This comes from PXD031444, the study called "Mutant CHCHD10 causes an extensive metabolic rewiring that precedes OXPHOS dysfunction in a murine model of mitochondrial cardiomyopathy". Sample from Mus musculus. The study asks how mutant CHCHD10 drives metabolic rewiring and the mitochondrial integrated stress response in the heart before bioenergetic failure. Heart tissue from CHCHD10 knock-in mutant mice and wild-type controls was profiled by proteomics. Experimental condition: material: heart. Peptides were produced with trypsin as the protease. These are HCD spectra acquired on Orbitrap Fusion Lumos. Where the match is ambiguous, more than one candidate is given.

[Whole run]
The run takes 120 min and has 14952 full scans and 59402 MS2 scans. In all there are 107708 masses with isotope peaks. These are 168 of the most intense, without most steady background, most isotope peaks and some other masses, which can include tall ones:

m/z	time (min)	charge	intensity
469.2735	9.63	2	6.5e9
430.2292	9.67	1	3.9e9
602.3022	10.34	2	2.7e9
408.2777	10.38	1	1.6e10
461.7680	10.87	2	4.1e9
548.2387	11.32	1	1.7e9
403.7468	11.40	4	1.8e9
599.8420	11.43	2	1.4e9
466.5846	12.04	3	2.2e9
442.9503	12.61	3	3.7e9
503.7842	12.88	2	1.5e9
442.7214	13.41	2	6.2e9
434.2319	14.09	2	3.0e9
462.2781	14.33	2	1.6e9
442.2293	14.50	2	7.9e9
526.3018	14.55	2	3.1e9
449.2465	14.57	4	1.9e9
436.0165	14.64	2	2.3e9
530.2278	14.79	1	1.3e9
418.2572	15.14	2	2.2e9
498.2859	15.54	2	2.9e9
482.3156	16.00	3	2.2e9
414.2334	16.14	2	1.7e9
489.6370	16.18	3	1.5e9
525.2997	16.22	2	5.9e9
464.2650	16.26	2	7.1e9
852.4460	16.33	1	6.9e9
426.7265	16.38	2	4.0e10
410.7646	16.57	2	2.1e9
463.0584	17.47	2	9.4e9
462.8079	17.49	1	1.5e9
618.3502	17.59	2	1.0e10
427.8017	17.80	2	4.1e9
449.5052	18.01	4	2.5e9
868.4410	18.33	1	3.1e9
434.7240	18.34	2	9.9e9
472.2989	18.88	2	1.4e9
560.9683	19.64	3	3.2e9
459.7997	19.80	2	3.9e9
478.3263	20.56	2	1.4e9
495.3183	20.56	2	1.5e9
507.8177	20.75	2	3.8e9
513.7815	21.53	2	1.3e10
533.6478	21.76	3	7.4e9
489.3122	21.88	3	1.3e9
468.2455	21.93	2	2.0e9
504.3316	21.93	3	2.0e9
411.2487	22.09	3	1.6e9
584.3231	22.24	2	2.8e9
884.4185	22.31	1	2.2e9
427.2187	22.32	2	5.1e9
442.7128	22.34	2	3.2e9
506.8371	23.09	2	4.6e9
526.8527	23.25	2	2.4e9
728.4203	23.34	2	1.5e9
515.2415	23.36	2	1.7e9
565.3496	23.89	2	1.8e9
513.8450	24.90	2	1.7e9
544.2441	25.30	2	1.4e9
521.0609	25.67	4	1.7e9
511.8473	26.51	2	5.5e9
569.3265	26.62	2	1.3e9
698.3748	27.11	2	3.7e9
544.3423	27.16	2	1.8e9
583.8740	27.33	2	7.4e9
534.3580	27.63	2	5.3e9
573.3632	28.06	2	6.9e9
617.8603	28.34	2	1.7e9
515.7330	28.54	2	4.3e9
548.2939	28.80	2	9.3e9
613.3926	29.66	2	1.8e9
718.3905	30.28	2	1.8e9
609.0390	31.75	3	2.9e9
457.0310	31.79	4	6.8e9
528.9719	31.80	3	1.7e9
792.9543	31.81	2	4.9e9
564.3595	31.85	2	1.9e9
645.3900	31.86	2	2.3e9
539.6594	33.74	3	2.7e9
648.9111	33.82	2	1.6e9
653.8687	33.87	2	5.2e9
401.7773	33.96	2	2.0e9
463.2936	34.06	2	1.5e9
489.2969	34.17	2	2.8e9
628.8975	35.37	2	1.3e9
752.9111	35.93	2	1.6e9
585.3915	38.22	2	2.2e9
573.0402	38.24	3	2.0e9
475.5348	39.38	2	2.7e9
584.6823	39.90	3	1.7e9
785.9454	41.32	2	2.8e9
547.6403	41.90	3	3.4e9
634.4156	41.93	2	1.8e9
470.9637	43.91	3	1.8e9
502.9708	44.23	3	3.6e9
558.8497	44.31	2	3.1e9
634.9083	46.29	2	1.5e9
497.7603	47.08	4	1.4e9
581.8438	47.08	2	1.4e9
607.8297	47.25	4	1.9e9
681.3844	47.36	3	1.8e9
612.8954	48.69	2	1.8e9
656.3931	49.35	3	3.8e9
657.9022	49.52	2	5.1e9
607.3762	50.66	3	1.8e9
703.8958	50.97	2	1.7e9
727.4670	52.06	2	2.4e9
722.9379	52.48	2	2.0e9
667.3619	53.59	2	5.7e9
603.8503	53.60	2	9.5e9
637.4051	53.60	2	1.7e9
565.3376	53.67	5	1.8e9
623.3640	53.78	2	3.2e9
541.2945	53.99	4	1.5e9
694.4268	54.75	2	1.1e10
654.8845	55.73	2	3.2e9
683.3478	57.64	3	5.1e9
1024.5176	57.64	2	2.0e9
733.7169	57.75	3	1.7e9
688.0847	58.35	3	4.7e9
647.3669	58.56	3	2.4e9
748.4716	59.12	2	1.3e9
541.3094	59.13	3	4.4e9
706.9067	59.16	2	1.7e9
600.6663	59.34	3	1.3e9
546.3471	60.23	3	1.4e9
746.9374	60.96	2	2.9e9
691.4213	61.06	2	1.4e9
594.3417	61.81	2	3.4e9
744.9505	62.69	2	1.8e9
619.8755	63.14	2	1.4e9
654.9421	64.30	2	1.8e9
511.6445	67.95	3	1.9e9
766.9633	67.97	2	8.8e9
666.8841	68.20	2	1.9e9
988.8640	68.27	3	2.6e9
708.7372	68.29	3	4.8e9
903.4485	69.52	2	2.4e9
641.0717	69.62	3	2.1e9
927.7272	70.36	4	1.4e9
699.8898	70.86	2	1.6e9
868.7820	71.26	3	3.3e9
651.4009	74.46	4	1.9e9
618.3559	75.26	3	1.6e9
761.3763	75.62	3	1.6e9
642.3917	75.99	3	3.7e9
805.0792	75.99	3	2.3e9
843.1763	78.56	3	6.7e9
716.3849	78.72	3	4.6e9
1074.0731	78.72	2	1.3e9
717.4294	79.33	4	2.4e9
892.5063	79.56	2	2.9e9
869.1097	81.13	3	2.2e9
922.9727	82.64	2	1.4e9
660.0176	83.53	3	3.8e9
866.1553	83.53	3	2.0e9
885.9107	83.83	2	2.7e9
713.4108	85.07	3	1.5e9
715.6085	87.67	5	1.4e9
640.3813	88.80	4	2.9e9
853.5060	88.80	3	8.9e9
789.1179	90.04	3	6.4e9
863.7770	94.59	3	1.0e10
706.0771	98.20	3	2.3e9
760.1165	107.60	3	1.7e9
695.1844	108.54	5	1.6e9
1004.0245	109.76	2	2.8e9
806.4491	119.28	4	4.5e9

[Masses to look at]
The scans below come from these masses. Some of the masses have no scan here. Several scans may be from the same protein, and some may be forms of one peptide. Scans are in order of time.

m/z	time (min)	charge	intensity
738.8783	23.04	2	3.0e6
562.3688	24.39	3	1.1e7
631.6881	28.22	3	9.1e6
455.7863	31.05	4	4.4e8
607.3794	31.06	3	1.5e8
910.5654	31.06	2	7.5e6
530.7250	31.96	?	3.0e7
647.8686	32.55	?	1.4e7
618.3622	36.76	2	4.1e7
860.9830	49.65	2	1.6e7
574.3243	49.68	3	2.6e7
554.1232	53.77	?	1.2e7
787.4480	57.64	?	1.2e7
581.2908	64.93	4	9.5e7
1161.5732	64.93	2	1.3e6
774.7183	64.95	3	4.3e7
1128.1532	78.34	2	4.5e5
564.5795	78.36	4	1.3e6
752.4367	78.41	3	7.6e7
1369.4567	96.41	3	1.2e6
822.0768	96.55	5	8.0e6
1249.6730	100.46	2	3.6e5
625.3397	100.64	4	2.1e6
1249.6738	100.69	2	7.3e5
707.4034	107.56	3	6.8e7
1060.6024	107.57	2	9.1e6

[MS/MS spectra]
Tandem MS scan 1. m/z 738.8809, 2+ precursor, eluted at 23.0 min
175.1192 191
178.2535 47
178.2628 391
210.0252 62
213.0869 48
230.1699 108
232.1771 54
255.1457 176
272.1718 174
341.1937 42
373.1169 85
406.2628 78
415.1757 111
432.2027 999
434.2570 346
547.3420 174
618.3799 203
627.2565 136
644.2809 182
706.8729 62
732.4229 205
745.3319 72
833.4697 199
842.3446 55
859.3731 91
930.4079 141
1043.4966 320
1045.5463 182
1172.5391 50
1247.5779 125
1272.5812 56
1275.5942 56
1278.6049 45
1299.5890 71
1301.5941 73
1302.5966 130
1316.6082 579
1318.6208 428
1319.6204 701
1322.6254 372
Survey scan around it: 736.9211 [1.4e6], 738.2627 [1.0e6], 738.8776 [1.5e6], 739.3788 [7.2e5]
Best candidate: [+304.2071]-ELANTPDC[+57.0215]PR
ID confidence: 90%
Fragment matches:
175.1192 191 y1
178.2535 47 ?
178.2628 391 ?
210.0252 62 ?
213.0869 48 internal PD
230.1699 108 ?
232.1771 54 ?
255.1457 176 y2-NH3
272.1718 174 y2
341.1937 42 ?
373.1169 85 internal PDC[+57.0215]
406.2628 78 a1
415.1757 111 y3-NH3
432.2027 999 y3
434.2570 346 b1
547.3420 174 b2
618.3799 203 b3
627.2565 136 y5-NH3
644.2809 182 y5
706.8729 62 ?
732.4229 205 b4
745.3319 72 y6
833.4697 199 b5
842.3446 55 y7-NH3
859.3731 91 y7
930.4079 141 y8
1043.4966 320 y9
1045.5463 182 b7
1172.5391 50 ?
1247.5779 125 ?
1272.5812 56 ?
1275.5942 56 ?
1278.6049 45 ?
1299.5890 71 ?
1301.5941 73 ?
1302.5966 130 ?
1316.6082 579 ?
1318.6208 428 ?
1319.6204 701 ?
1322.6254 372 ?

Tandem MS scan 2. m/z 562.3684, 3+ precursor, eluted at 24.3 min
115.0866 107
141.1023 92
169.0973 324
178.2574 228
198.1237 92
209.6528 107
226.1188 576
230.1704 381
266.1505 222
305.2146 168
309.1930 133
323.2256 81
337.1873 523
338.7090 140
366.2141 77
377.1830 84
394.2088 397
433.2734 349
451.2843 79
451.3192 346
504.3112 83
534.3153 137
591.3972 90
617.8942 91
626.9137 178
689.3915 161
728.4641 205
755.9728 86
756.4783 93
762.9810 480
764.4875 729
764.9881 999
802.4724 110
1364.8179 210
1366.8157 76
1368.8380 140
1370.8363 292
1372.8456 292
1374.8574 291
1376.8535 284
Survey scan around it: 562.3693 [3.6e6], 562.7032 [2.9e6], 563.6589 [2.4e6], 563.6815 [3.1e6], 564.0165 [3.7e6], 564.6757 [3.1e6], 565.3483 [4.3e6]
Best candidate: [+304.2071]-QAGQIK[+304.2071]K[+304.2071]
ID confidence: 90%
Fragment matches:
115.0866 107 ?
141.1023 92 ?
169.0973 324 ?
178.2574 228 ?
198.1237 92 ?
209.6528 107 ?
226.1188 576 ?
230.1704 381 ?
266.1505 222 ?
305.2146 168 whole tag
309.1930 133 ?
323.2256 81 ?
337.1873 523 ?
338.7090 140 ?
366.2141 77 ?
377.1830 84 ?
394.2088 397 ?
433.2734 349 b1
451.2843 79 ?
451.3192 346 y1
504.3112 83 b2
534.3153 137 ?
591.3972 90 y5++
617.8942 91 b6++
626.9137 178 y6++
689.3915 161 b4
728.4641 205 ?
755.9728 86 ?
756.4783 93 ?
762.9810 480 ?
764.4875 729 ?
764.9881 999 ?
802.4724 110 b5
1364.8179 210 ?
1366.8157 76 ?
1368.8380 140 ?
1370.8363 292 ?
1372.8456 292 ?
1374.8574 291 ?
1376.8535 284 ?

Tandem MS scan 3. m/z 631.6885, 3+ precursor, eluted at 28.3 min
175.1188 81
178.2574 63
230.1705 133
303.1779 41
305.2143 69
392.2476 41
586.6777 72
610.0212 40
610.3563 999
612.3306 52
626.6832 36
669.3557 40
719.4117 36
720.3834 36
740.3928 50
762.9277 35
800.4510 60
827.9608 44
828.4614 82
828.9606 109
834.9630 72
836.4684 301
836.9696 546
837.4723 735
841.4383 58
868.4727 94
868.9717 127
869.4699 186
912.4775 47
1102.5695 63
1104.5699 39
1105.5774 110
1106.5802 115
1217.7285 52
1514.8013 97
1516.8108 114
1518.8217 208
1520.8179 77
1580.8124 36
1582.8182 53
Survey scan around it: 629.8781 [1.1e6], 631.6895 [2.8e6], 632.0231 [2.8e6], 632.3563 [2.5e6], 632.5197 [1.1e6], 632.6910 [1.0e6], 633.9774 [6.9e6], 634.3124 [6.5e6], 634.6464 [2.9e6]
Best candidate: [+304.2071]-SGYGATALNM[+15.9949]K[+304.2071]R
ID confidence: 90%
Fragment matches:
175.1188 81 y1
178.2574 63 ?
230.1705 133 ?
303.1779 41 ?
305.2143 69 whole tag
392.2476 41 b1
586.6777 72 ?
610.0212 40 ?
610.3563 999 p-CH4SO+++
612.3306 52 b3
626.6832 36 ?
669.3557 40 b4
719.4117 36 ?
720.3834 36 ?
740.3928 50 b5
762.9277 35 ?
800.4510 60 ?
827.9608 44 ?
828.4614 82 ?
828.9606 109 ?
834.9630 72 ?
836.4684 301 ?
836.9696 546 ?
837.4723 735 ?
841.4383 58 b6
868.4727 94 ?
868.9717 127 ?
869.4699 186 ?
912.4775 47 b7
1102.5695 63 ?
1104.5699 39 ?
1105.5774 110 ?
1106.5802 115 ?
1217.7285 52 y9-CH4SO
1514.8013 97 ?
1516.8108 114 ?
1518.8217 208 ?
1520.8179 77 ?
1580.8124 36 ?
1582.8182 53 ?

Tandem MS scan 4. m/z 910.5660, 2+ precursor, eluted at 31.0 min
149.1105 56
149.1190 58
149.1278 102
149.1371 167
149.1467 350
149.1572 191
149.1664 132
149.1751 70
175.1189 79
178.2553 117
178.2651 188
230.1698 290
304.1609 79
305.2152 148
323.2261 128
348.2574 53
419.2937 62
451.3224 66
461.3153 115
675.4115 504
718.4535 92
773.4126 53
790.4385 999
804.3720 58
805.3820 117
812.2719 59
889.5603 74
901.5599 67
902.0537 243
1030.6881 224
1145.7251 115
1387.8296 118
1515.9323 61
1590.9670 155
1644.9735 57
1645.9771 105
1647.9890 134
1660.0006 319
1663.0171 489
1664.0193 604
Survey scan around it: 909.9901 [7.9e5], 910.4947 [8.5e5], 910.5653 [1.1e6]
Best candidate: [+304.2071]-RVDDFK[+304.2071]K[+304.2071]
ID confidence: 90%
Fragment matches:
149.1105 56 ?
149.1190 58 ?
149.1278 102 ?
149.1371 167 ?
149.1467 350 ?
149.1572 191 ?
149.1664 132 ?
149.1751 70 ?
175.1189 79 ?
178.2553 117 ?
178.2651 188 ?
230.1698 290 ?
304.1609 79 ?
305.2152 148 whole tag
323.2261 128 ?
348.2574 53 ?
419.2937 62 ?
451.3224 66 y1
461.3153 115 b1
675.4115 504 b3
718.4535 92 ?
773.4126 53 b4-NH3
790.4385 999 b4
804.3720 58 ?
805.3820 117 ?
812.2719 59 ?
889.5603 74 ?
901.5599 67 p-H2O++
902.0537 243 p-NH3++
1030.6881 224 y3
1145.7251 115 y4
1387.8296 118 ?
1515.9323 61 ?
1590.9670 155 ?
1644.9735 57 ?
1645.9771 105 ?
1647.9890 134 ?
1660.0006 319 ?
1663.0171 489 ?
1664.0193 604 ?

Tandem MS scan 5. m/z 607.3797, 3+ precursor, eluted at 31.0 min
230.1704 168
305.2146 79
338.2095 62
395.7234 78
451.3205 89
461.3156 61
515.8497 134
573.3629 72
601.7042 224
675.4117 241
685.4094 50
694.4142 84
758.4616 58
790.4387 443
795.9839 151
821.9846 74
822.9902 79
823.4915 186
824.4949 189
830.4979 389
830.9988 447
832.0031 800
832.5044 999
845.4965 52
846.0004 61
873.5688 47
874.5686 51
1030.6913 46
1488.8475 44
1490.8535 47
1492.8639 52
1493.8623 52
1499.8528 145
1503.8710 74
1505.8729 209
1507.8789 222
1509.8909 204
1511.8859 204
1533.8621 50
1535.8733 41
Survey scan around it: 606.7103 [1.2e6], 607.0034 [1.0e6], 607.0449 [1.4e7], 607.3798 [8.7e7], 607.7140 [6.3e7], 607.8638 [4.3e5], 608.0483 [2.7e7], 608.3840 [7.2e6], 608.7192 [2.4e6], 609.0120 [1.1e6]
The same neutral mass as scan 4, in a different charge state and at about the same time. Shared peaks include scan 4's b1, b3, b4, y1 and y3.
Best candidate: [+304.2071]-RVDDFK[+304.2071]K[+304.2071]
ID confidence: 95%
Fragment matches:
230.1704 168 ?
305.2146 79 whole tag
338.2095 62 b3++
395.7234 78 b4++
451.3205 89 y1
461.3156 61 b1
515.8497 134 y3++
573.3629 72 y4++
601.7042 224 p-NH3+++
675.4117 241 b3
685.4094 50 b6++
694.4142 84 ?
758.4616 58 ?
790.4387 443 b4
795.9839 151 ?
821.9846 74 ?
822.9902 79 ?
823.4915 186 ?
824.4949 189 ?
830.4979 389 ?
830.9988 447 ?
832.0031 800 ?
832.5044 999 ?
845.4965 52 ?
846.0004 61 ?
873.5688 47 ?
874.5686 51 ?
1030.6913 46 y3
1488.8475 44 ?
1490.8535 47 ?
1492.8639 52 ?
1493.8623 52 ?
1499.8528 145 ?
1503.8710 74 ?
1505.8729 209 ?
1507.8789 222 ?
1509.8909 204 ?
1511.8859 204 ?
1533.8621 50 ?
1535.8733 41 ?

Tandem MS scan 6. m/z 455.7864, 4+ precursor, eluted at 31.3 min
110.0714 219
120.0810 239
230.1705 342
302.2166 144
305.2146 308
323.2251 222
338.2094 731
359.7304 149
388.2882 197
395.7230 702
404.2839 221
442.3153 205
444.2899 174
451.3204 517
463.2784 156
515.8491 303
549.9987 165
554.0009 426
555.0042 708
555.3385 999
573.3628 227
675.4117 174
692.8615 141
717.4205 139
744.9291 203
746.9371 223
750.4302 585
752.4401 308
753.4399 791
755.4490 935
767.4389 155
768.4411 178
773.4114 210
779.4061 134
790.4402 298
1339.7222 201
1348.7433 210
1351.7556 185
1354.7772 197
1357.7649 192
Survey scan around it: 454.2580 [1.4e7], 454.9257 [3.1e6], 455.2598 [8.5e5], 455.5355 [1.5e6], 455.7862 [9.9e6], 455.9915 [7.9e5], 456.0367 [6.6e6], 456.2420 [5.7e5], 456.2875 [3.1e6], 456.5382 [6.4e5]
Same neutral mass as scan 5, at another charge and at about the same time. Recurring here: scan 5's b3, b3++, b4, b4++, y1, y3++ and y4++.
Best candidate: [+304.2071]-RVDDFK[+304.2071]K[+304.2071]
ID confidence: 99%
Fragment matches:
110.0714 219 ?
120.0810 239 Imm-F
230.1705 342 ?
302.2166 144 ?
305.2146 308 whole tag
323.2251 222 ?
338.2094 731 b3++
359.7304 149 ?
388.2882 197 ?
395.7230 702 b4++
404.2839 221 ?
442.3153 205 y2++
444.2899 174 ?
451.3204 517 y1
463.2784 156 ?
515.8491 303 y3++
549.9987 165 ?
554.0009 426 ?
555.0042 708 ?
555.3385 999 ?
573.3628 227 y4++
675.4117 174 b3
692.8615 141 ?
717.4205 139 ?
744.9291 203 ?
746.9371 223 ?
750.4302 585 ?
752.4401 308 ?
753.4399 791 ?
755.4490 935 ?
767.4389 155 ?
768.4411 178 ?
773.4114 210 b4-NH3
779.4061 134 ?
790.4402 298 b4
1339.7222 201 ?
1348.7433 210 ?
1351.7556 185 ?
1354.7772 197 ?
1357.7649 192 ?

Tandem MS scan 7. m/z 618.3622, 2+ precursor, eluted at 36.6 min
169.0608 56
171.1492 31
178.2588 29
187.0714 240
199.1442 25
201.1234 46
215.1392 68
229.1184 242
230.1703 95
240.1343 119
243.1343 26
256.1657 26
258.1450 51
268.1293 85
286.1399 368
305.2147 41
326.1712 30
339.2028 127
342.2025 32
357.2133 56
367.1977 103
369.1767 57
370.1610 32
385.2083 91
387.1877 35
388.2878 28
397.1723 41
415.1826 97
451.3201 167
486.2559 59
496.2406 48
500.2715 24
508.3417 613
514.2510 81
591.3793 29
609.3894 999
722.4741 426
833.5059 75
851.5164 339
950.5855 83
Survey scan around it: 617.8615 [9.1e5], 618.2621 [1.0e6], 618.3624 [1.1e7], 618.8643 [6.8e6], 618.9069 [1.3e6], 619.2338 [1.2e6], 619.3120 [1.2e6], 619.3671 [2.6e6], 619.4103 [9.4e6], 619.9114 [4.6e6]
Best candidate: EGVVEITGK[+304.2071]
ID confidence: 99%
Fragment matches:
169.0608 56 b2-H2O
171.1492 31 internal VV-CO
178.2588 29 ?
187.0714 240 b2
199.1442 25 internal VV
201.1234 46 internal VE-CO
215.1392 68 internal IT
229.1184 242 internal VE
230.1703 95 ?
240.1343 119 ?
243.1343 26 internal EI
256.1657 26 internal GVV
258.1450 51 a3
268.1293 85 b3-H2O
286.1399 368 b3
305.2147 41 whole tag
326.1712 30 ?
339.2028 127 ?
342.2025 32 internal VEI
357.2133 56 a4
367.1977 103 b4-H2O
369.1767 57 ?
370.1610 32 ?
385.2083 91 b4
387.1877 35 ?
388.2878 28 ?
397.1723 41 ?
415.1826 97 ?
451.3201 167 y1
486.2559 59 a5
496.2406 48 b5-H2O
500.2715 24 ?
508.3417 613 y2
514.2510 81 b5
591.3793 29 y3-H2O
609.3894 999 y3
722.4741 426 y4
833.5059 75 y5-H2O
851.5164 339 y5
950.5855 83 y6

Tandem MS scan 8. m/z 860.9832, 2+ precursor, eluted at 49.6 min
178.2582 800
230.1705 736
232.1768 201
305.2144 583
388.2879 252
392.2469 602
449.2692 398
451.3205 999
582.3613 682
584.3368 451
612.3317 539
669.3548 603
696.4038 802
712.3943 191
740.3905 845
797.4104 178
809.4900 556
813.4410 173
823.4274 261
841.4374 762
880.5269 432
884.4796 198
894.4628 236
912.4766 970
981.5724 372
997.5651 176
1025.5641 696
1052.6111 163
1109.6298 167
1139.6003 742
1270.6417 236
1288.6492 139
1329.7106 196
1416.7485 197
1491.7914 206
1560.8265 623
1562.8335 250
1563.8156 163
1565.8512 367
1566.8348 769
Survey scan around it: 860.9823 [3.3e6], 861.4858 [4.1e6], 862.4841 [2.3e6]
Relative to scan 3, the neutral mass is about 172.09 Da lighter. Shared peaks include that scan's b1, b3, b4, b5, b6 and b7.
Best candidate: [+304.2071]-SGYGATALNMK[+304.2071]
ID confidence: 99%
Fragment matches:
178.2582 800 ?
230.1705 736 ?
232.1768 201 ?
305.2144 583 whole tag
388.2879 252 ?
392.2469 602 b1
449.2692 398 b2
451.3205 999 y1
582.3613 682 y2
584.3368 451 a3
612.3317 539 b3
669.3548 603 b4
696.4038 802 y3
712.3943 191 a5
740.3905 845 b5
797.4104 178 ?
809.4900 556 y4
813.4410 173 a6
823.4274 261 b6-H2O
841.4374 762 b6
880.5269 432 y5
884.4796 198 a7
894.4628 236 b7-H2O
912.4766 970 b7
981.5724 372 y6
997.5651 176 a8
1025.5641 696 b8
1052.6111 163 y7
1109.6298 167 y8
1139.6003 742 b9
1270.6417 236 b10
1288.6492 139 ?
1329.7106 196 y10
1416.7485 197 ?
1491.7914 206 ?
1560.8265 623 ?
1562.8335 250 ?
1563.8156 163 ?
1565.8512 367 ?
1566.8348 769 ?

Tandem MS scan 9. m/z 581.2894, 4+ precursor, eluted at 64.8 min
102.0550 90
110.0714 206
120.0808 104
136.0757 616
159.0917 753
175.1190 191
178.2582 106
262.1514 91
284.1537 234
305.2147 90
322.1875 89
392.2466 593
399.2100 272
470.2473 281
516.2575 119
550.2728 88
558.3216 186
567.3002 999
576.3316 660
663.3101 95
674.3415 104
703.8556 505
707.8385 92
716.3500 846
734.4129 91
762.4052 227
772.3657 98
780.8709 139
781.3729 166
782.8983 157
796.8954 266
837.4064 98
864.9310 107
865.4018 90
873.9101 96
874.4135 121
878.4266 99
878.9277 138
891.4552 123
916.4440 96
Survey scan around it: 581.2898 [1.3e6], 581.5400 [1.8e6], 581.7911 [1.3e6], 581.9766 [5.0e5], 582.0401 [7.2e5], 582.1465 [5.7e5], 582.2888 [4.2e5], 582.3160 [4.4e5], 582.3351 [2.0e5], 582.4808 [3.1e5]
Best candidate: [+304.2071]-SPSWEPFRDWYPAHSR
ID confidence: 99%
Fragment matches:
102.0550 90 Imm-E
110.0714 206 Imm-H
120.0808 104 Imm-F
136.0757 616 Imm-Y
159.0917 753 Imm-W
175.1190 191 y1
178.2582 106 ?
262.1514 91 y2
284.1537 234 y5++
305.2147 90 whole tag
322.1875 89 ?
392.2466 593 b1
399.2100 272 y3
470.2473 281 y4
516.2575 119 internal PFRD
550.2728 88 y5-NH3
558.3216 186 b3-H2O
567.3002 999 y5
576.3316 660 b3
663.3101 95 ?
674.3415 104 ?
703.8556 505 b9++
707.8385 92 y11-NH3++
716.3500 846 y11++
734.4129 91 a4
762.4052 227 b4
772.3657 98 ?
780.8709 139 y12++
781.3729 166 y12++ M+1
782.8983 157 ?
796.8954 266 b10++
837.4064 98 ?
864.9310 107 ?
865.4018 90 y13-NH3++
873.9101 96 y13++
874.4135 121 y13++ M+1
878.4266 99 b11++
878.9277 138 b11++ M+1
891.4552 123 b5
916.4440 96 y7

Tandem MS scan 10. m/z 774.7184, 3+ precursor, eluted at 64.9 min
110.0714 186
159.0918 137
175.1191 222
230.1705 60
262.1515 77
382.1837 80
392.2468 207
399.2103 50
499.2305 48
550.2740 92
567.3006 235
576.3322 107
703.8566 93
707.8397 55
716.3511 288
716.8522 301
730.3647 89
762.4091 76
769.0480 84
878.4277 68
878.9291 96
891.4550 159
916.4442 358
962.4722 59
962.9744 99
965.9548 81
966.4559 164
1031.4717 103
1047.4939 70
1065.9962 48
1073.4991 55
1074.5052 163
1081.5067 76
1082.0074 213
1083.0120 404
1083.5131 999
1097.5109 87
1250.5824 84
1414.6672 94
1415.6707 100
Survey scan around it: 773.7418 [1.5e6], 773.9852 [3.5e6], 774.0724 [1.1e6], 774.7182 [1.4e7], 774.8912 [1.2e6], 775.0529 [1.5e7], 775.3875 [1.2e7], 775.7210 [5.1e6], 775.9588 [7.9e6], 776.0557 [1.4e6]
Same neutral mass as scan 9, at another charge and at about the same time. Shared peaks include scan 9's b9++, b11++, y1, y2, y3, y5, y7 and y11++.
Best candidate: [+304.2071]-SPSWEPFRDWYPAHSR
ID confidence: 99%
Fragment matches:
110.0714 186 Imm-H
159.0918 137 Imm-W
175.1191 222 y1
230.1705 60 ?
262.1515 77 y2
382.1837 80 y3-NH3
392.2468 207 b1
399.2103 50 y3
499.2305 48 ?
550.2740 92 y5-NH3
567.3006 235 y5
576.3322 107 b3
703.8566 93 b9++
707.8397 55 y11-NH3++
716.3511 288 y11++
716.8522 301 y11++ M+1
730.3647 89 y6
762.4091 76 b4
769.0480 84 p-NH3+++
878.4277 68 b11++
878.9291 96 b11++ M+1
891.4550 159 b5
916.4442 358 y7
962.4722 59 b13++
962.9744 99 b13++ M+1
965.9548 81 y15++
966.4559 164 y15++ M+1
1031.4717 103 y8
1047.4939 70 ?
1065.9962 48 b15-NH3++
1073.4991 55 ?
1074.5052 163 ?
1081.5067 76 ?
1082.0074 213 ?
1083.0120 404 ?
1083.5131 999 ?
1097.5109 87 ?
1250.5824 84 ?
1414.6672 94 y11-NH3
1415.6707 100 y11-NH3 M+1

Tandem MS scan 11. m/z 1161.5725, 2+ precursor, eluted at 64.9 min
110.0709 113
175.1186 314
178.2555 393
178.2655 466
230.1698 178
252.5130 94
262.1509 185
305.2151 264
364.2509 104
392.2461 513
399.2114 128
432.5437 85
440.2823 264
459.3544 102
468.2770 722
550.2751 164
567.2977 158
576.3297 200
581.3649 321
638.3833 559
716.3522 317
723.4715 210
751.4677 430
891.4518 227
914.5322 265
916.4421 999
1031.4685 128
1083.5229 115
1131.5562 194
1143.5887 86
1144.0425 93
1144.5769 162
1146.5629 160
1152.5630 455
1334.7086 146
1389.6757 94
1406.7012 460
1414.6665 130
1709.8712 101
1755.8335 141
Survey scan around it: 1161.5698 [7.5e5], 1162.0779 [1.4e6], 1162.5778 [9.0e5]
Same neutral mass as scan 9, in a different charge state and at about the same time. The peaks in common include that scan's b3, b5, y1, y2, y3, y5, y7 and y11++.
Best candidate: [+304.2071]-SPSWEPFRDWYPAHSR
ID confidence: 99%
Fragment matches:
110.0709 113 Imm-H
175.1186 314 y1
178.2555 393 ?
178.2655 466 ?
230.1698 178 ?
252.5130 94 ?
262.1509 185 y2
305.2151 264 whole tag
364.2509 104 a1
392.2461 513 b1
399.2114 128 y3
432.5437 85 ?
440.2823 264 ?
459.3544 102 ?
468.2770 722 ?
550.2751 164 y5-NH3
567.2977 158 y5
576.3297 200 b3
581.3649 321 ?
638.3833 559 ?
716.3522 317 y11++
723.4715 210 ?
751.4677 430 ?
891.4518 227 b5
914.5322 265 ?
916.4421 999 y7
1031.4685 128 y8
1083.5229 115 ?
1131.5562 194 ?
1143.5887 86 ?
1144.0425 93 ?
1144.5769 162 ?
1146.5629 160 ?
1152.5630 455 p-H2O++
1334.7086 146 ?
1389.6757 94 b9-NH3
1406.7012 460 b9
1414.6665 130 y11-NH3
1709.8712 101 ?
1755.8335 141 b11

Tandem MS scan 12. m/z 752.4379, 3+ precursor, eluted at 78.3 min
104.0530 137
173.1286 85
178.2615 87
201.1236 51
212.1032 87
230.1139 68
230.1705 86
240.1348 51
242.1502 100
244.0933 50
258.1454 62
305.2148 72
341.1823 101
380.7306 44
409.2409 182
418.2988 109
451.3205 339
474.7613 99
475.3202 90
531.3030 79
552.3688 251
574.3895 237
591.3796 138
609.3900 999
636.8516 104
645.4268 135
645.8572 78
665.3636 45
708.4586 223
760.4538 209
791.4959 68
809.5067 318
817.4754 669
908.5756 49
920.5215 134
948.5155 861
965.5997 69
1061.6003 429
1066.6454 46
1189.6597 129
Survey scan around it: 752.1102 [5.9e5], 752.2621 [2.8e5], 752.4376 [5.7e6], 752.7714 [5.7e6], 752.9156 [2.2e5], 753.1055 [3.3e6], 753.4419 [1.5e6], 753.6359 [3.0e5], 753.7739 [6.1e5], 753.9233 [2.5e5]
Best candidate: [+304.2071]-LGVADGMLQTGVTVGTK[+304.2071]
ID confidence: 99%
Fragment matches:
104.0530 137 Imm-M
173.1286 85 internal VT-CO
178.2615 87 ?
201.1236 51 internal VT
212.1032 87 internal QT-H2O
230.1139 68 internal QT
230.1705 86 ?
240.1348 51 internal TGV-H2O
242.1502 100 internal LQ
244.0933 50 internal ADG
258.1454 62 internal TGV
305.2148 72 whole tag
341.1823 101 ?
380.7306 44 ?
409.2409 182 ?
418.2988 109 b1
451.3205 339 y1
474.7613 99 ?
475.3202 90 b2
531.3030 79 ?
552.3688 251 y2
574.3895 237 b3
591.3796 138 y3-H2O
609.3900 999 y3
636.8516 104 ?
645.4268 135 b4
645.8572 78 ?
665.3636 45 ?
708.4586 223 y4
760.4538 209 b5
791.4959 68 y5-H2O
809.5067 318 y5
817.4754 669 b6
908.5756 49 y6
920.5215 134 a7
948.5155 861 b7
965.5997 69 y7
1061.6003 429 b8
1066.6454 46 y8
1189.6597 129 b9

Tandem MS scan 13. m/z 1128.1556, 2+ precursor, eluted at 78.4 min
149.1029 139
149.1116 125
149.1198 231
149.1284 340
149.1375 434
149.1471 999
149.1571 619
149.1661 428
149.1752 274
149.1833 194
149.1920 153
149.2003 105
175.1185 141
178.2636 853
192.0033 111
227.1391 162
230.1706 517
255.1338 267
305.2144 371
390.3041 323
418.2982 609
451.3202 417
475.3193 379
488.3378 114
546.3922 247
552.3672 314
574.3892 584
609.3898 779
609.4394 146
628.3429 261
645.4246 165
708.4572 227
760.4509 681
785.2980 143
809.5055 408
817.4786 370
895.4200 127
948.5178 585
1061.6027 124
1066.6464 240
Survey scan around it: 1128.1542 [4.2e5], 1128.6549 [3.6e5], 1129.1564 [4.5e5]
The same neutral mass as scan 12, in a different charge state and at about the same time. The peaks in common include scan 12's b7, b8, y1, y2, y3, y4, y5 and y8.
Best candidate: [+304.2071]-LGVADGMLQTGVTVGTK[+304.2071]
ID confidence: 99%
Fragment matches:
149.1029 139 ?
149.1116 125 ?
149.1198 231 ?
149.1284 340 ?
149.1375 434 ?
149.1471 999 ?
149.1571 619 ?
149.1661 428 ?
149.1752 274 ?
149.1833 194 ?
149.1920 153 ?
149.2003 105 ?
175.1185 141 ?
178.2636 853 ?
192.0033 111 ?
227.1391 162 ?
230.1706 517 ?
255.1338 267 ?
305.2144 371 whole tag
390.3041 323 a1
418.2982 609 b1
451.3202 417 y1
475.3193 379 b2
488.3378 114 ?
546.3922 247 a3
552.3672 314 y2
574.3892 584 b3
609.3898 779 y3
609.4394 146 ?
628.3429 261 ?
645.4246 165 b4
708.4572 227 y4
760.4509 681 b5
785.2980 143 ?
809.5055 408 y5
817.4786 370 b6
895.4200 127 ?
948.5178 585 b7
1061.6027 124 b8
1066.6464 240 y8

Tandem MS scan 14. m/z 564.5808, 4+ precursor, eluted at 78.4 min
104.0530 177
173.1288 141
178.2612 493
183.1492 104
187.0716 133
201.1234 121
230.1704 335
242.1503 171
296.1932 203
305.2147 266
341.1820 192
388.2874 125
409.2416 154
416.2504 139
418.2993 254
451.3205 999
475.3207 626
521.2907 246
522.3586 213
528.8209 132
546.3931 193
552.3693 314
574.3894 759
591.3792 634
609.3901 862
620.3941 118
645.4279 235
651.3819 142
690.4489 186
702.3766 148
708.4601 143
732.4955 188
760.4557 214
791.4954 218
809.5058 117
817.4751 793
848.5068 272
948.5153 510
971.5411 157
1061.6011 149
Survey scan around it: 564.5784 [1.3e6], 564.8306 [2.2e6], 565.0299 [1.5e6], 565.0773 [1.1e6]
The same neutral mass as scan 12, in a different charge state and at about the same time. The peaks in common include scan 12's b6, b7, b8, y1, y2, y3, y4 and y5.
Best candidate: [+304.2071]-LGVADGMLQTGVTVGTK[+304.2071]
ID confidence: 99%
Fragment matches:
104.0530 177 Imm-M
173.1288 141 internal VT-CO
178.2612 493 ?
183.1492 104 ?
187.0716 133 internal AD
201.1234 121 internal VT
230.1704 335 ?
242.1503 171 internal LQ
296.1932 203 y3-H2O++
305.2147 266 whole tag
341.1820 192 ?
388.2874 125 ?
409.2416 154 ?
416.2504 139 ?
418.2993 254 b1
451.3205 999 y1
475.3207 626 b2
521.2907 246 ?
522.3586 213 ?
528.8209 132 ?
546.3931 193 a3
552.3693 314 y2
574.3894 759 b3
591.3792 634 y3-H2O
609.3901 862 y3
620.3941 118 ?
645.4279 235 b4
651.3819 142 ?
690.4489 186 y4-H2O
702.3766 148 ?
708.4601 143 y4
732.4955 188 ?
760.4557 214 b5
791.4954 218 y5-H2O
809.5058 117 y5
817.4751 793 b6
848.5068 272 ?
948.5153 510 b7
971.5411 157 ?
1061.6011 149 b8

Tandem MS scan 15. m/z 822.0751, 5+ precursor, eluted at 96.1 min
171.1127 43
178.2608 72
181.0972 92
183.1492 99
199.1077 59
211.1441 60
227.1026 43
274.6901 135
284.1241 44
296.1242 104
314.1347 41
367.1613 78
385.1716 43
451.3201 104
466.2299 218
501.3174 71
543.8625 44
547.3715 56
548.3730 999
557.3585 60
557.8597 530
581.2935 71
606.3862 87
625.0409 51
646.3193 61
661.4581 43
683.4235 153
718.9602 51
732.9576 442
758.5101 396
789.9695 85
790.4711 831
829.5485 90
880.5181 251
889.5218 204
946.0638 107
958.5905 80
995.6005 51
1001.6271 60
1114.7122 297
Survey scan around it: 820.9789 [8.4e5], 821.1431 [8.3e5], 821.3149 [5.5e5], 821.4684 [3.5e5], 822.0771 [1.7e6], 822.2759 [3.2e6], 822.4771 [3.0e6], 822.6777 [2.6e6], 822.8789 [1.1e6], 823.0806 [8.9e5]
Best candidate: [+304.2071]-K[+304.2071]YTLPPGVDPTLVSSSLSPEGTLTVEAPLPK[+304.2071]
ID confidence: 99%
Fragment matches:
171.1127 43 internal PT-CO
178.2608 72 ?
181.0972 92 internal PT-H2O
183.1492 99 internal LP-CO
199.1077 59 internal PT
211.1441 60 internal LP
227.1026 43 internal PE
274.6901 135 y2++
284.1241 44 internal PEG
296.1242 104 internal DPT-H2O
314.1347 41 internal DPT
367.1613 78 ?
385.1716 43 internal PEGT
451.3201 104 y1
466.2299 218 internal PPGVD
501.3174 71 b3++
543.8625 44 ?
547.3715 56 ?
548.3730 999 y2
557.3585 60 ?
557.8597 530 b4++
581.2935 71 ?
606.3862 87 b5++
625.0409 51 ?
646.3193 61 ?
661.4581 43 y3
683.4235 153 b7++
718.9602 51 ?
732.9576 442 b8++
758.5101 396 y4
789.9695 85 ?
790.4711 831 b9++
829.5485 90 y5
880.5181 251 b11-H2O++
889.5218 204 b11++
946.0638 107 b12++
958.5905 80 y6
995.6005 51 b13++
1001.6271 60 b3
1114.7122 297 b4

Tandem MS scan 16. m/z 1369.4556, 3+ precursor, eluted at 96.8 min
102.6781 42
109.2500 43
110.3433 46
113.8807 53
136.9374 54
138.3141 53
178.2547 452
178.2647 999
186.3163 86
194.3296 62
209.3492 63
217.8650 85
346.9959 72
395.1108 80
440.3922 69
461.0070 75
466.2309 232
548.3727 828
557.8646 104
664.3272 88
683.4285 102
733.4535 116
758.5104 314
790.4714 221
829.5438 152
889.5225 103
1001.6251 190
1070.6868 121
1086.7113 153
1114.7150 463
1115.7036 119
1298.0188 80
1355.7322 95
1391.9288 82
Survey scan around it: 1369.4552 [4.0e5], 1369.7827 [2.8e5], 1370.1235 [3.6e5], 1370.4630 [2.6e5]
The same neutral mass as scan 15, in a different charge state. Shared peaks include that scan's b4, b4++, b7++, b9++, b11++, y2, y4 and y5.
Best candidate: [+304.2071]-K[+304.2071]YTLPPGVDPTLVSSSLSPEGTLTVEAPLPK[+304.2071]
ID confidence: 90%
Fragment matches:
102.6781 42 ?
109.2500 43 ?
110.3433 46 ?
113.8807 53 ?
136.9374 54 ?
138.3141 53 ?
178.2547 452 ?
178.2647 999 ?
186.3163 86 ?
194.3296 62 ?
209.3492 63 ?
217.8650 85 ?
346.9959 72 ?
395.1108 80 ?
440.3922 69 ?
461.0070 75 ?
466.2309 232 internal PPGVD
548.3727 828 y2
557.8646 104 b4++
664.3272 88 ?
683.4285 102 b7++
733.4535 116 ?
758.5104 314 y4
790.4714 221 b9++
829.5438 152 y5
889.5225 103 b11++
1001.6251 190 b3
1070.6868 121 ?
1086.7113 153 a4
1114.7150 463 b4
1115.7036 119 ?
1298.0188 80 ?
1355.7322 95 ?
1391.9288 82 ?

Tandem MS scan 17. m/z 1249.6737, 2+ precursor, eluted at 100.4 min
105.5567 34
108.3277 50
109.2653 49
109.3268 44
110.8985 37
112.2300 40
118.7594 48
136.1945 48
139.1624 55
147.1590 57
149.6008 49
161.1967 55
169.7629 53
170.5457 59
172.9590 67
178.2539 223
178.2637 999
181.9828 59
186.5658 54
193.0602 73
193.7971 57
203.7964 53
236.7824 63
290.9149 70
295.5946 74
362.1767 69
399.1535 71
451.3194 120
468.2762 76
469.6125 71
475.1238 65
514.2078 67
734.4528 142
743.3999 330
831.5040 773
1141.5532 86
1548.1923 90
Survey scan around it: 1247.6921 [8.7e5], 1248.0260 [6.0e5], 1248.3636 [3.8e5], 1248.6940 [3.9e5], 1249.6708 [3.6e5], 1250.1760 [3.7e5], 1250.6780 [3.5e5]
Best candidate: [+304.2071]-YFQPGDEVWAAVPPWK[+304.2071]
ID confidence: 90%
Fragment matches:
105.5567 34 ?
108.3277 50 ?
109.2653 49 ?
109.3268 44 ?
110.8985 37 ?
112.2300 40 ?
118.7594 48 ?
136.1945 48 ?
139.1624 55 ?
147.1590 57 ?
149.6008 49 ?
161.1967 55 ?
169.7629 53 ?
170.5457 59 ?
172.9590 67 ?
178.2539 223 ?
178.2637 999 ?
181.9828 59 ?
186.5658 54 ?
193.0602 73 ?
193.7971 57 ?
203.7964 53 ?
236.7824 63 ?
290.9149 70 ?
295.5946 74 ?
362.1767 69 ?
399.1535 71 internal PGDE
451.3194 120 y1
468.2762 76 b1
469.6125 71 ?
475.1238 65 ?
514.2078 67 ?
734.4528 142 y3
743.3999 330 b3
831.5040 773 y4
1141.5532 86 b7
1548.1923 90 ?

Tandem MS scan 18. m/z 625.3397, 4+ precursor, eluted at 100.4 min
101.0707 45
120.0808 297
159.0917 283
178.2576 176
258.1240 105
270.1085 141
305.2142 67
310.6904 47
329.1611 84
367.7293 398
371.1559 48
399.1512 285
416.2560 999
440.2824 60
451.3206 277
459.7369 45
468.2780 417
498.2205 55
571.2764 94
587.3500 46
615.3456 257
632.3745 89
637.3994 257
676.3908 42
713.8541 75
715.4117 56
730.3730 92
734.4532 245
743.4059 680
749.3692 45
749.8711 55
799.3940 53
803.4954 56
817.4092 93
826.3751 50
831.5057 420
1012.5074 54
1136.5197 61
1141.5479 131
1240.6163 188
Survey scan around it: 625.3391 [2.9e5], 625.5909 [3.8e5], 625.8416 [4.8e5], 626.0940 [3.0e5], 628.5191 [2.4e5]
Same neutral mass as scan 17, at another charge and at about the same time. Recurring here: that scan's b1, b3, b7, y1, y3 and y4.
Best candidate: [+304.2071]-YFQPGDEVWAAVPPWK[+304.2071]
ID confidence: 99%
Fragment matches:
101.0707 45 Imm-Q
120.0808 297 Imm-F
159.0917 283 Imm-W
178.2576 176 ?
258.1240 105 internal WA
270.1085 141 internal PGD
305.2142 67 whole tag
310.6904 47 y2-NH3++
329.1611 84 internal WAA
367.7293 398 y3++
371.1559 48 ?
399.1512 285 internal PGDE
416.2560 999 y4++
440.2824 60 a1
451.3206 277 y1
459.7369 45 ?
468.2780 417 b1
498.2205 55 internal PGDEV
571.2764 94 ?
587.3500 46 a2
615.3456 257 b2
632.3745 89 ?
637.3994 257 y2
676.3908 42 ?
713.8541 75 ?
715.4117 56 a3
730.3730 92 ?
734.4532 245 y3
743.4059 680 b3
749.3692 45 ?
749.8711 55 ?
799.3940 53 ?
803.4954 56 ?
817.4092 93 ?
826.3751 50 ?
831.5057 420 y4
1012.5074 54 b6
1136.5197 61 ?
1141.5479 131 b7
1240.6163 188 b8

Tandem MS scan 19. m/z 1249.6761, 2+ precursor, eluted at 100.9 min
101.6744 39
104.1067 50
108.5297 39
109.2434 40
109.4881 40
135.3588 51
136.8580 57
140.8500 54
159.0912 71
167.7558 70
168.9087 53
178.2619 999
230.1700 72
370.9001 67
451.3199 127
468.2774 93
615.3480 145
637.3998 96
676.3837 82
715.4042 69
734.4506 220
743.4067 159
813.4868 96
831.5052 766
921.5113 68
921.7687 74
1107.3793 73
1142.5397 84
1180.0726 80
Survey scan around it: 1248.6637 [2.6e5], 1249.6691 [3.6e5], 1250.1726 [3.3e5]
The same precursor as scan 17. The peaks in common include scan 17's b1, b3, y1, y3 and y4.
Best candidate: [+304.2071]-YFQPGDEVWAAVPPWK[+304.2071]
ID confidence: 90%
Fragment matches:
101.6744 39 ?
104.1067 50 ?
108.5297 39 ?
109.2434 40 ?
109.4881 40 ?
135.3588 51 ?
136.8580 57 ?
140.8500 54 ?
159.0912 71 Imm-W
167.7558 70 ?
168.9087 53 ?
178.2619 999 ?
230.1700 72 ?
370.9001 67 ?
451.3199 127 y1
468.2774 93 b1
615.3480 145 b2
637.3998 96 y2
676.3837 82 ?
715.4042 69 a3
734.4506 220 y3
743.4067 159 b3
813.4868 96 ?
831.5052 766 y4
921.5113 68 ?
921.7687 74 ?
1107.3793 73 ?
1142.5397 84 ?
1180.0726 80 ?

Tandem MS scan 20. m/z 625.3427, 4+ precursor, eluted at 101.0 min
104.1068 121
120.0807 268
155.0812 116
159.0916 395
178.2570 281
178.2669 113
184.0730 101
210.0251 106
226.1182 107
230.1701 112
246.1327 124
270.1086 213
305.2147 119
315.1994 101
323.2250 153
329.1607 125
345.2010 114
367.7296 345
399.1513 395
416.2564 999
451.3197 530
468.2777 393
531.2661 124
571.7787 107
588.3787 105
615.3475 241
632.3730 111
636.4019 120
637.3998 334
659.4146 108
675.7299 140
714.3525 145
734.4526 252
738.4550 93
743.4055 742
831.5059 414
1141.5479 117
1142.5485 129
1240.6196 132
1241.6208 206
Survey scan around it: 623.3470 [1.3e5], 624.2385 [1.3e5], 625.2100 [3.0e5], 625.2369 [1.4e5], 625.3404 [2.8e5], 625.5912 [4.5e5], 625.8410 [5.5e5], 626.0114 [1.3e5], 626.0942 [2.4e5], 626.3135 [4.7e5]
The same neutral mass as scan 19, at another charge and at about the same time. Shared peaks include scan 19's b1, b2, b3, y1, y2, y3 and y4.
Best candidate: [+304.2071]-YFQPGDEVWAAVPPWK[+304.2071]
ID confidence: 99%
Fragment matches:
104.1068 121 ?
120.0807 268 Imm-F
155.0812 116 internal PG
159.0916 395 Imm-W
178.2570 281 ?
178.2669 113 ?
184.0730 101 ?
210.0251 106 ?
226.1182 107 internal QP
230.1701 112 ?
246.1327 124 ?
270.1086 213 internal PGD
305.2147 119 whole tag
315.1994 101 ?
323.2250 153 ?
329.1607 125 internal WAA
345.2010 114 ?
367.7296 345 y3++
399.1513 395 internal PGDE
416.2564 999 y4++
451.3197 530 y1
468.2777 393 b1
531.2661 124 ?
571.7787 107 ?
588.3787 105 ?
615.3475 241 b2
632.3730 111 ?
636.4019 120 ?
637.3998 334 y2
659.4146 108 ?
675.7299 140 ?
714.3525 145 ?
734.4526 252 y3
738.4550 93 ?
743.4055 742 b3
831.5059 414 y4
1141.5479 117 b7
1142.5485 129 b7 M+1
1240.6196 132 b8
1241.6208 206 ?

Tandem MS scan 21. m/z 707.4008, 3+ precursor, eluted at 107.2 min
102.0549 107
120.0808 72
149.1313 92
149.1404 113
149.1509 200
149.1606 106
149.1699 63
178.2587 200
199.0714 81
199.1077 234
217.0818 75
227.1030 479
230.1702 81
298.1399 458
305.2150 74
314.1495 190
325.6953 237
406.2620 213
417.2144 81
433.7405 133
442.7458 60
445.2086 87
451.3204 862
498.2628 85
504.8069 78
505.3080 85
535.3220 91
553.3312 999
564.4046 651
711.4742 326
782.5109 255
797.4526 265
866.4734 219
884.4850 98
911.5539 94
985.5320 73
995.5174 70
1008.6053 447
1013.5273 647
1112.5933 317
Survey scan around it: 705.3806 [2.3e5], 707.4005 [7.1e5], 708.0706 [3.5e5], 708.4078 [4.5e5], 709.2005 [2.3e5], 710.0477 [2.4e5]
Best candidate: [+304.2071]-TFPFSEVPEAFLK[+304.2071]
ID confidence: 99%
Fragment matches:
102.0549 107 Imm-E
120.0808 72 Imm-F
149.1313 92 ?
149.1404 113 ?
149.1509 200 ?
149.1606 106 ?
149.1699 63 ?
178.2587 200 ?
199.0714 81 internal SE-H2O
199.1077 234 internal PE-CO
217.0818 75 internal SE
227.1030 479 internal PE
230.1702 81 ?
298.1399 458 internal PEA
305.2150 74 whole tag
314.1495 190 ?
325.6953 237 ?
406.2620 213 b1
417.2144 81 ?
433.7405 133 ?
442.7458 60 ?
445.2086 87 internal PEAF
451.3204 862 y1
498.2628 85 ?
504.8069 78 y6++
505.3080 85 y6++ M+1
535.3220 91 b2-H2O
553.3312 999 b2
564.4046 651 y2
711.4742 326 y3
782.5109 255 y4
797.4526 265 b4
866.4734 219 b5-H2O
884.4850 98 b5
911.5539 94 y5
985.5320 73 a6
995.5174 70 b6-H2O
1008.6053 447 y6
1013.5273 647 b6
1112.5933 317 b7

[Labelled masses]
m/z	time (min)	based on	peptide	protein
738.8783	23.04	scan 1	[+304.2071]-ELANTPDC[+57.0215]PR	Pitpnb
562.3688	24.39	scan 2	[+304.2071]-QAGQIK[+304.2071]K[+304.2071]	Cavin1
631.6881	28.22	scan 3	[+304.2071]-SGYGATALNM[+15.9949]K[+304.2071]R	Rtn4ip1
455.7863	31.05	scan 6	[+304.2071]-RVDDFK[+304.2071]K[+304.2071]	Cavin1
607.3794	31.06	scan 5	[+304.2071]-RVDDFK[+304.2071]K[+304.2071]	Cavin1
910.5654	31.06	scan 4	[+304.2071]-RVDDFK[+304.2071]K[+304.2071]	Cavin1
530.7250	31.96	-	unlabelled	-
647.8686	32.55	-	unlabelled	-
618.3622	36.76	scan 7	EGVVEITGK[+304.2071]	Hspb1
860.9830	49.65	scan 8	[+304.2071]-SGYGATALNMK[+304.2071]	Rtn4ip1
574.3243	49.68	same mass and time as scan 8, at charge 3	[+304.2071]-SGYGATALNMK[+304.2071]	Rtn4ip1
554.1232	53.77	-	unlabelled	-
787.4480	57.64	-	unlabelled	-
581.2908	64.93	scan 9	[+304.2071]-SPSWEPFRDWYPAHSR	Hspb1
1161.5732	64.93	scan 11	[+304.2071]-SPSWEPFRDWYPAHSR	Hspb1
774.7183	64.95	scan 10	[+304.2071]-SPSWEPFRDWYPAHSR	Hspb1
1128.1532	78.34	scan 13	[+304.2071]-LGVADGMLQTGVTVGTK[+304.2071]	Rtn4ip1
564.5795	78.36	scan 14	[+304.2071]-LGVADGMLQTGVTVGTK[+304.2071]	Rtn4ip1
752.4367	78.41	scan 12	[+304.2071]-LGVADGMLQTGVTVGTK[+304.2071]	Rtn4ip1
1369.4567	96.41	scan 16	[+304.2071]-K[+304.2071]YTLPPGVDPTLVSSSLSPEGTLTVEAPLPK[+304.2071]	Hspb1
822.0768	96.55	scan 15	[+304.2071]-K[+304.2071]YTLPPGVDPTLVSSSLSPEGTLTVEAPLPK[+304.2071]	Hspb1
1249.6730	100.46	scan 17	[+304.2071]-YFQPGDEVWAAVPPWK[+304.2071]	Rtn4ip1
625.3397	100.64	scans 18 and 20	[+304.2071]-YFQPGDEVWAAVPPWK[+304.2071]	Rtn4ip1
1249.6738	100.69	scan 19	[+304.2071]-YFQPGDEVWAAVPPWK[+304.2071]	Rtn4ip1
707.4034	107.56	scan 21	[+304.2071]-TFPFSEVPEAFLK[+304.2071]	Rtn4ip1
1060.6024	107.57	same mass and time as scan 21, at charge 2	[+304.2071]-TFPFSEVPEAFLK[+304.2071]	Rtn4ip1

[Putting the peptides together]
- Scans 2, 4, 5 and 6: 2 peptides of Caveolae-associated protein 1 (Cavin1, O54724). These scans cover residues 133-139 and 230-236 of its 392 residues.
- Scans 3, 8, 12, 13, 14, 17, 18, 19, 20 and 21: 5 peptides of NAD(P)H oxidoreductase RTN4IP1, mitochondrial (Rtn4ip1, Q924D0). These scans cover residues 92-103, 136-151, 311-327 and 369-381 of its 396 residues.
- Scans 7, 9, 10, 11, 15 and 16: 3 peptides of Heat shock protein beta-1 (Hspb1, P14602). These scans cover residues 13-28, 119-127 and 145-175 of its 209 residues.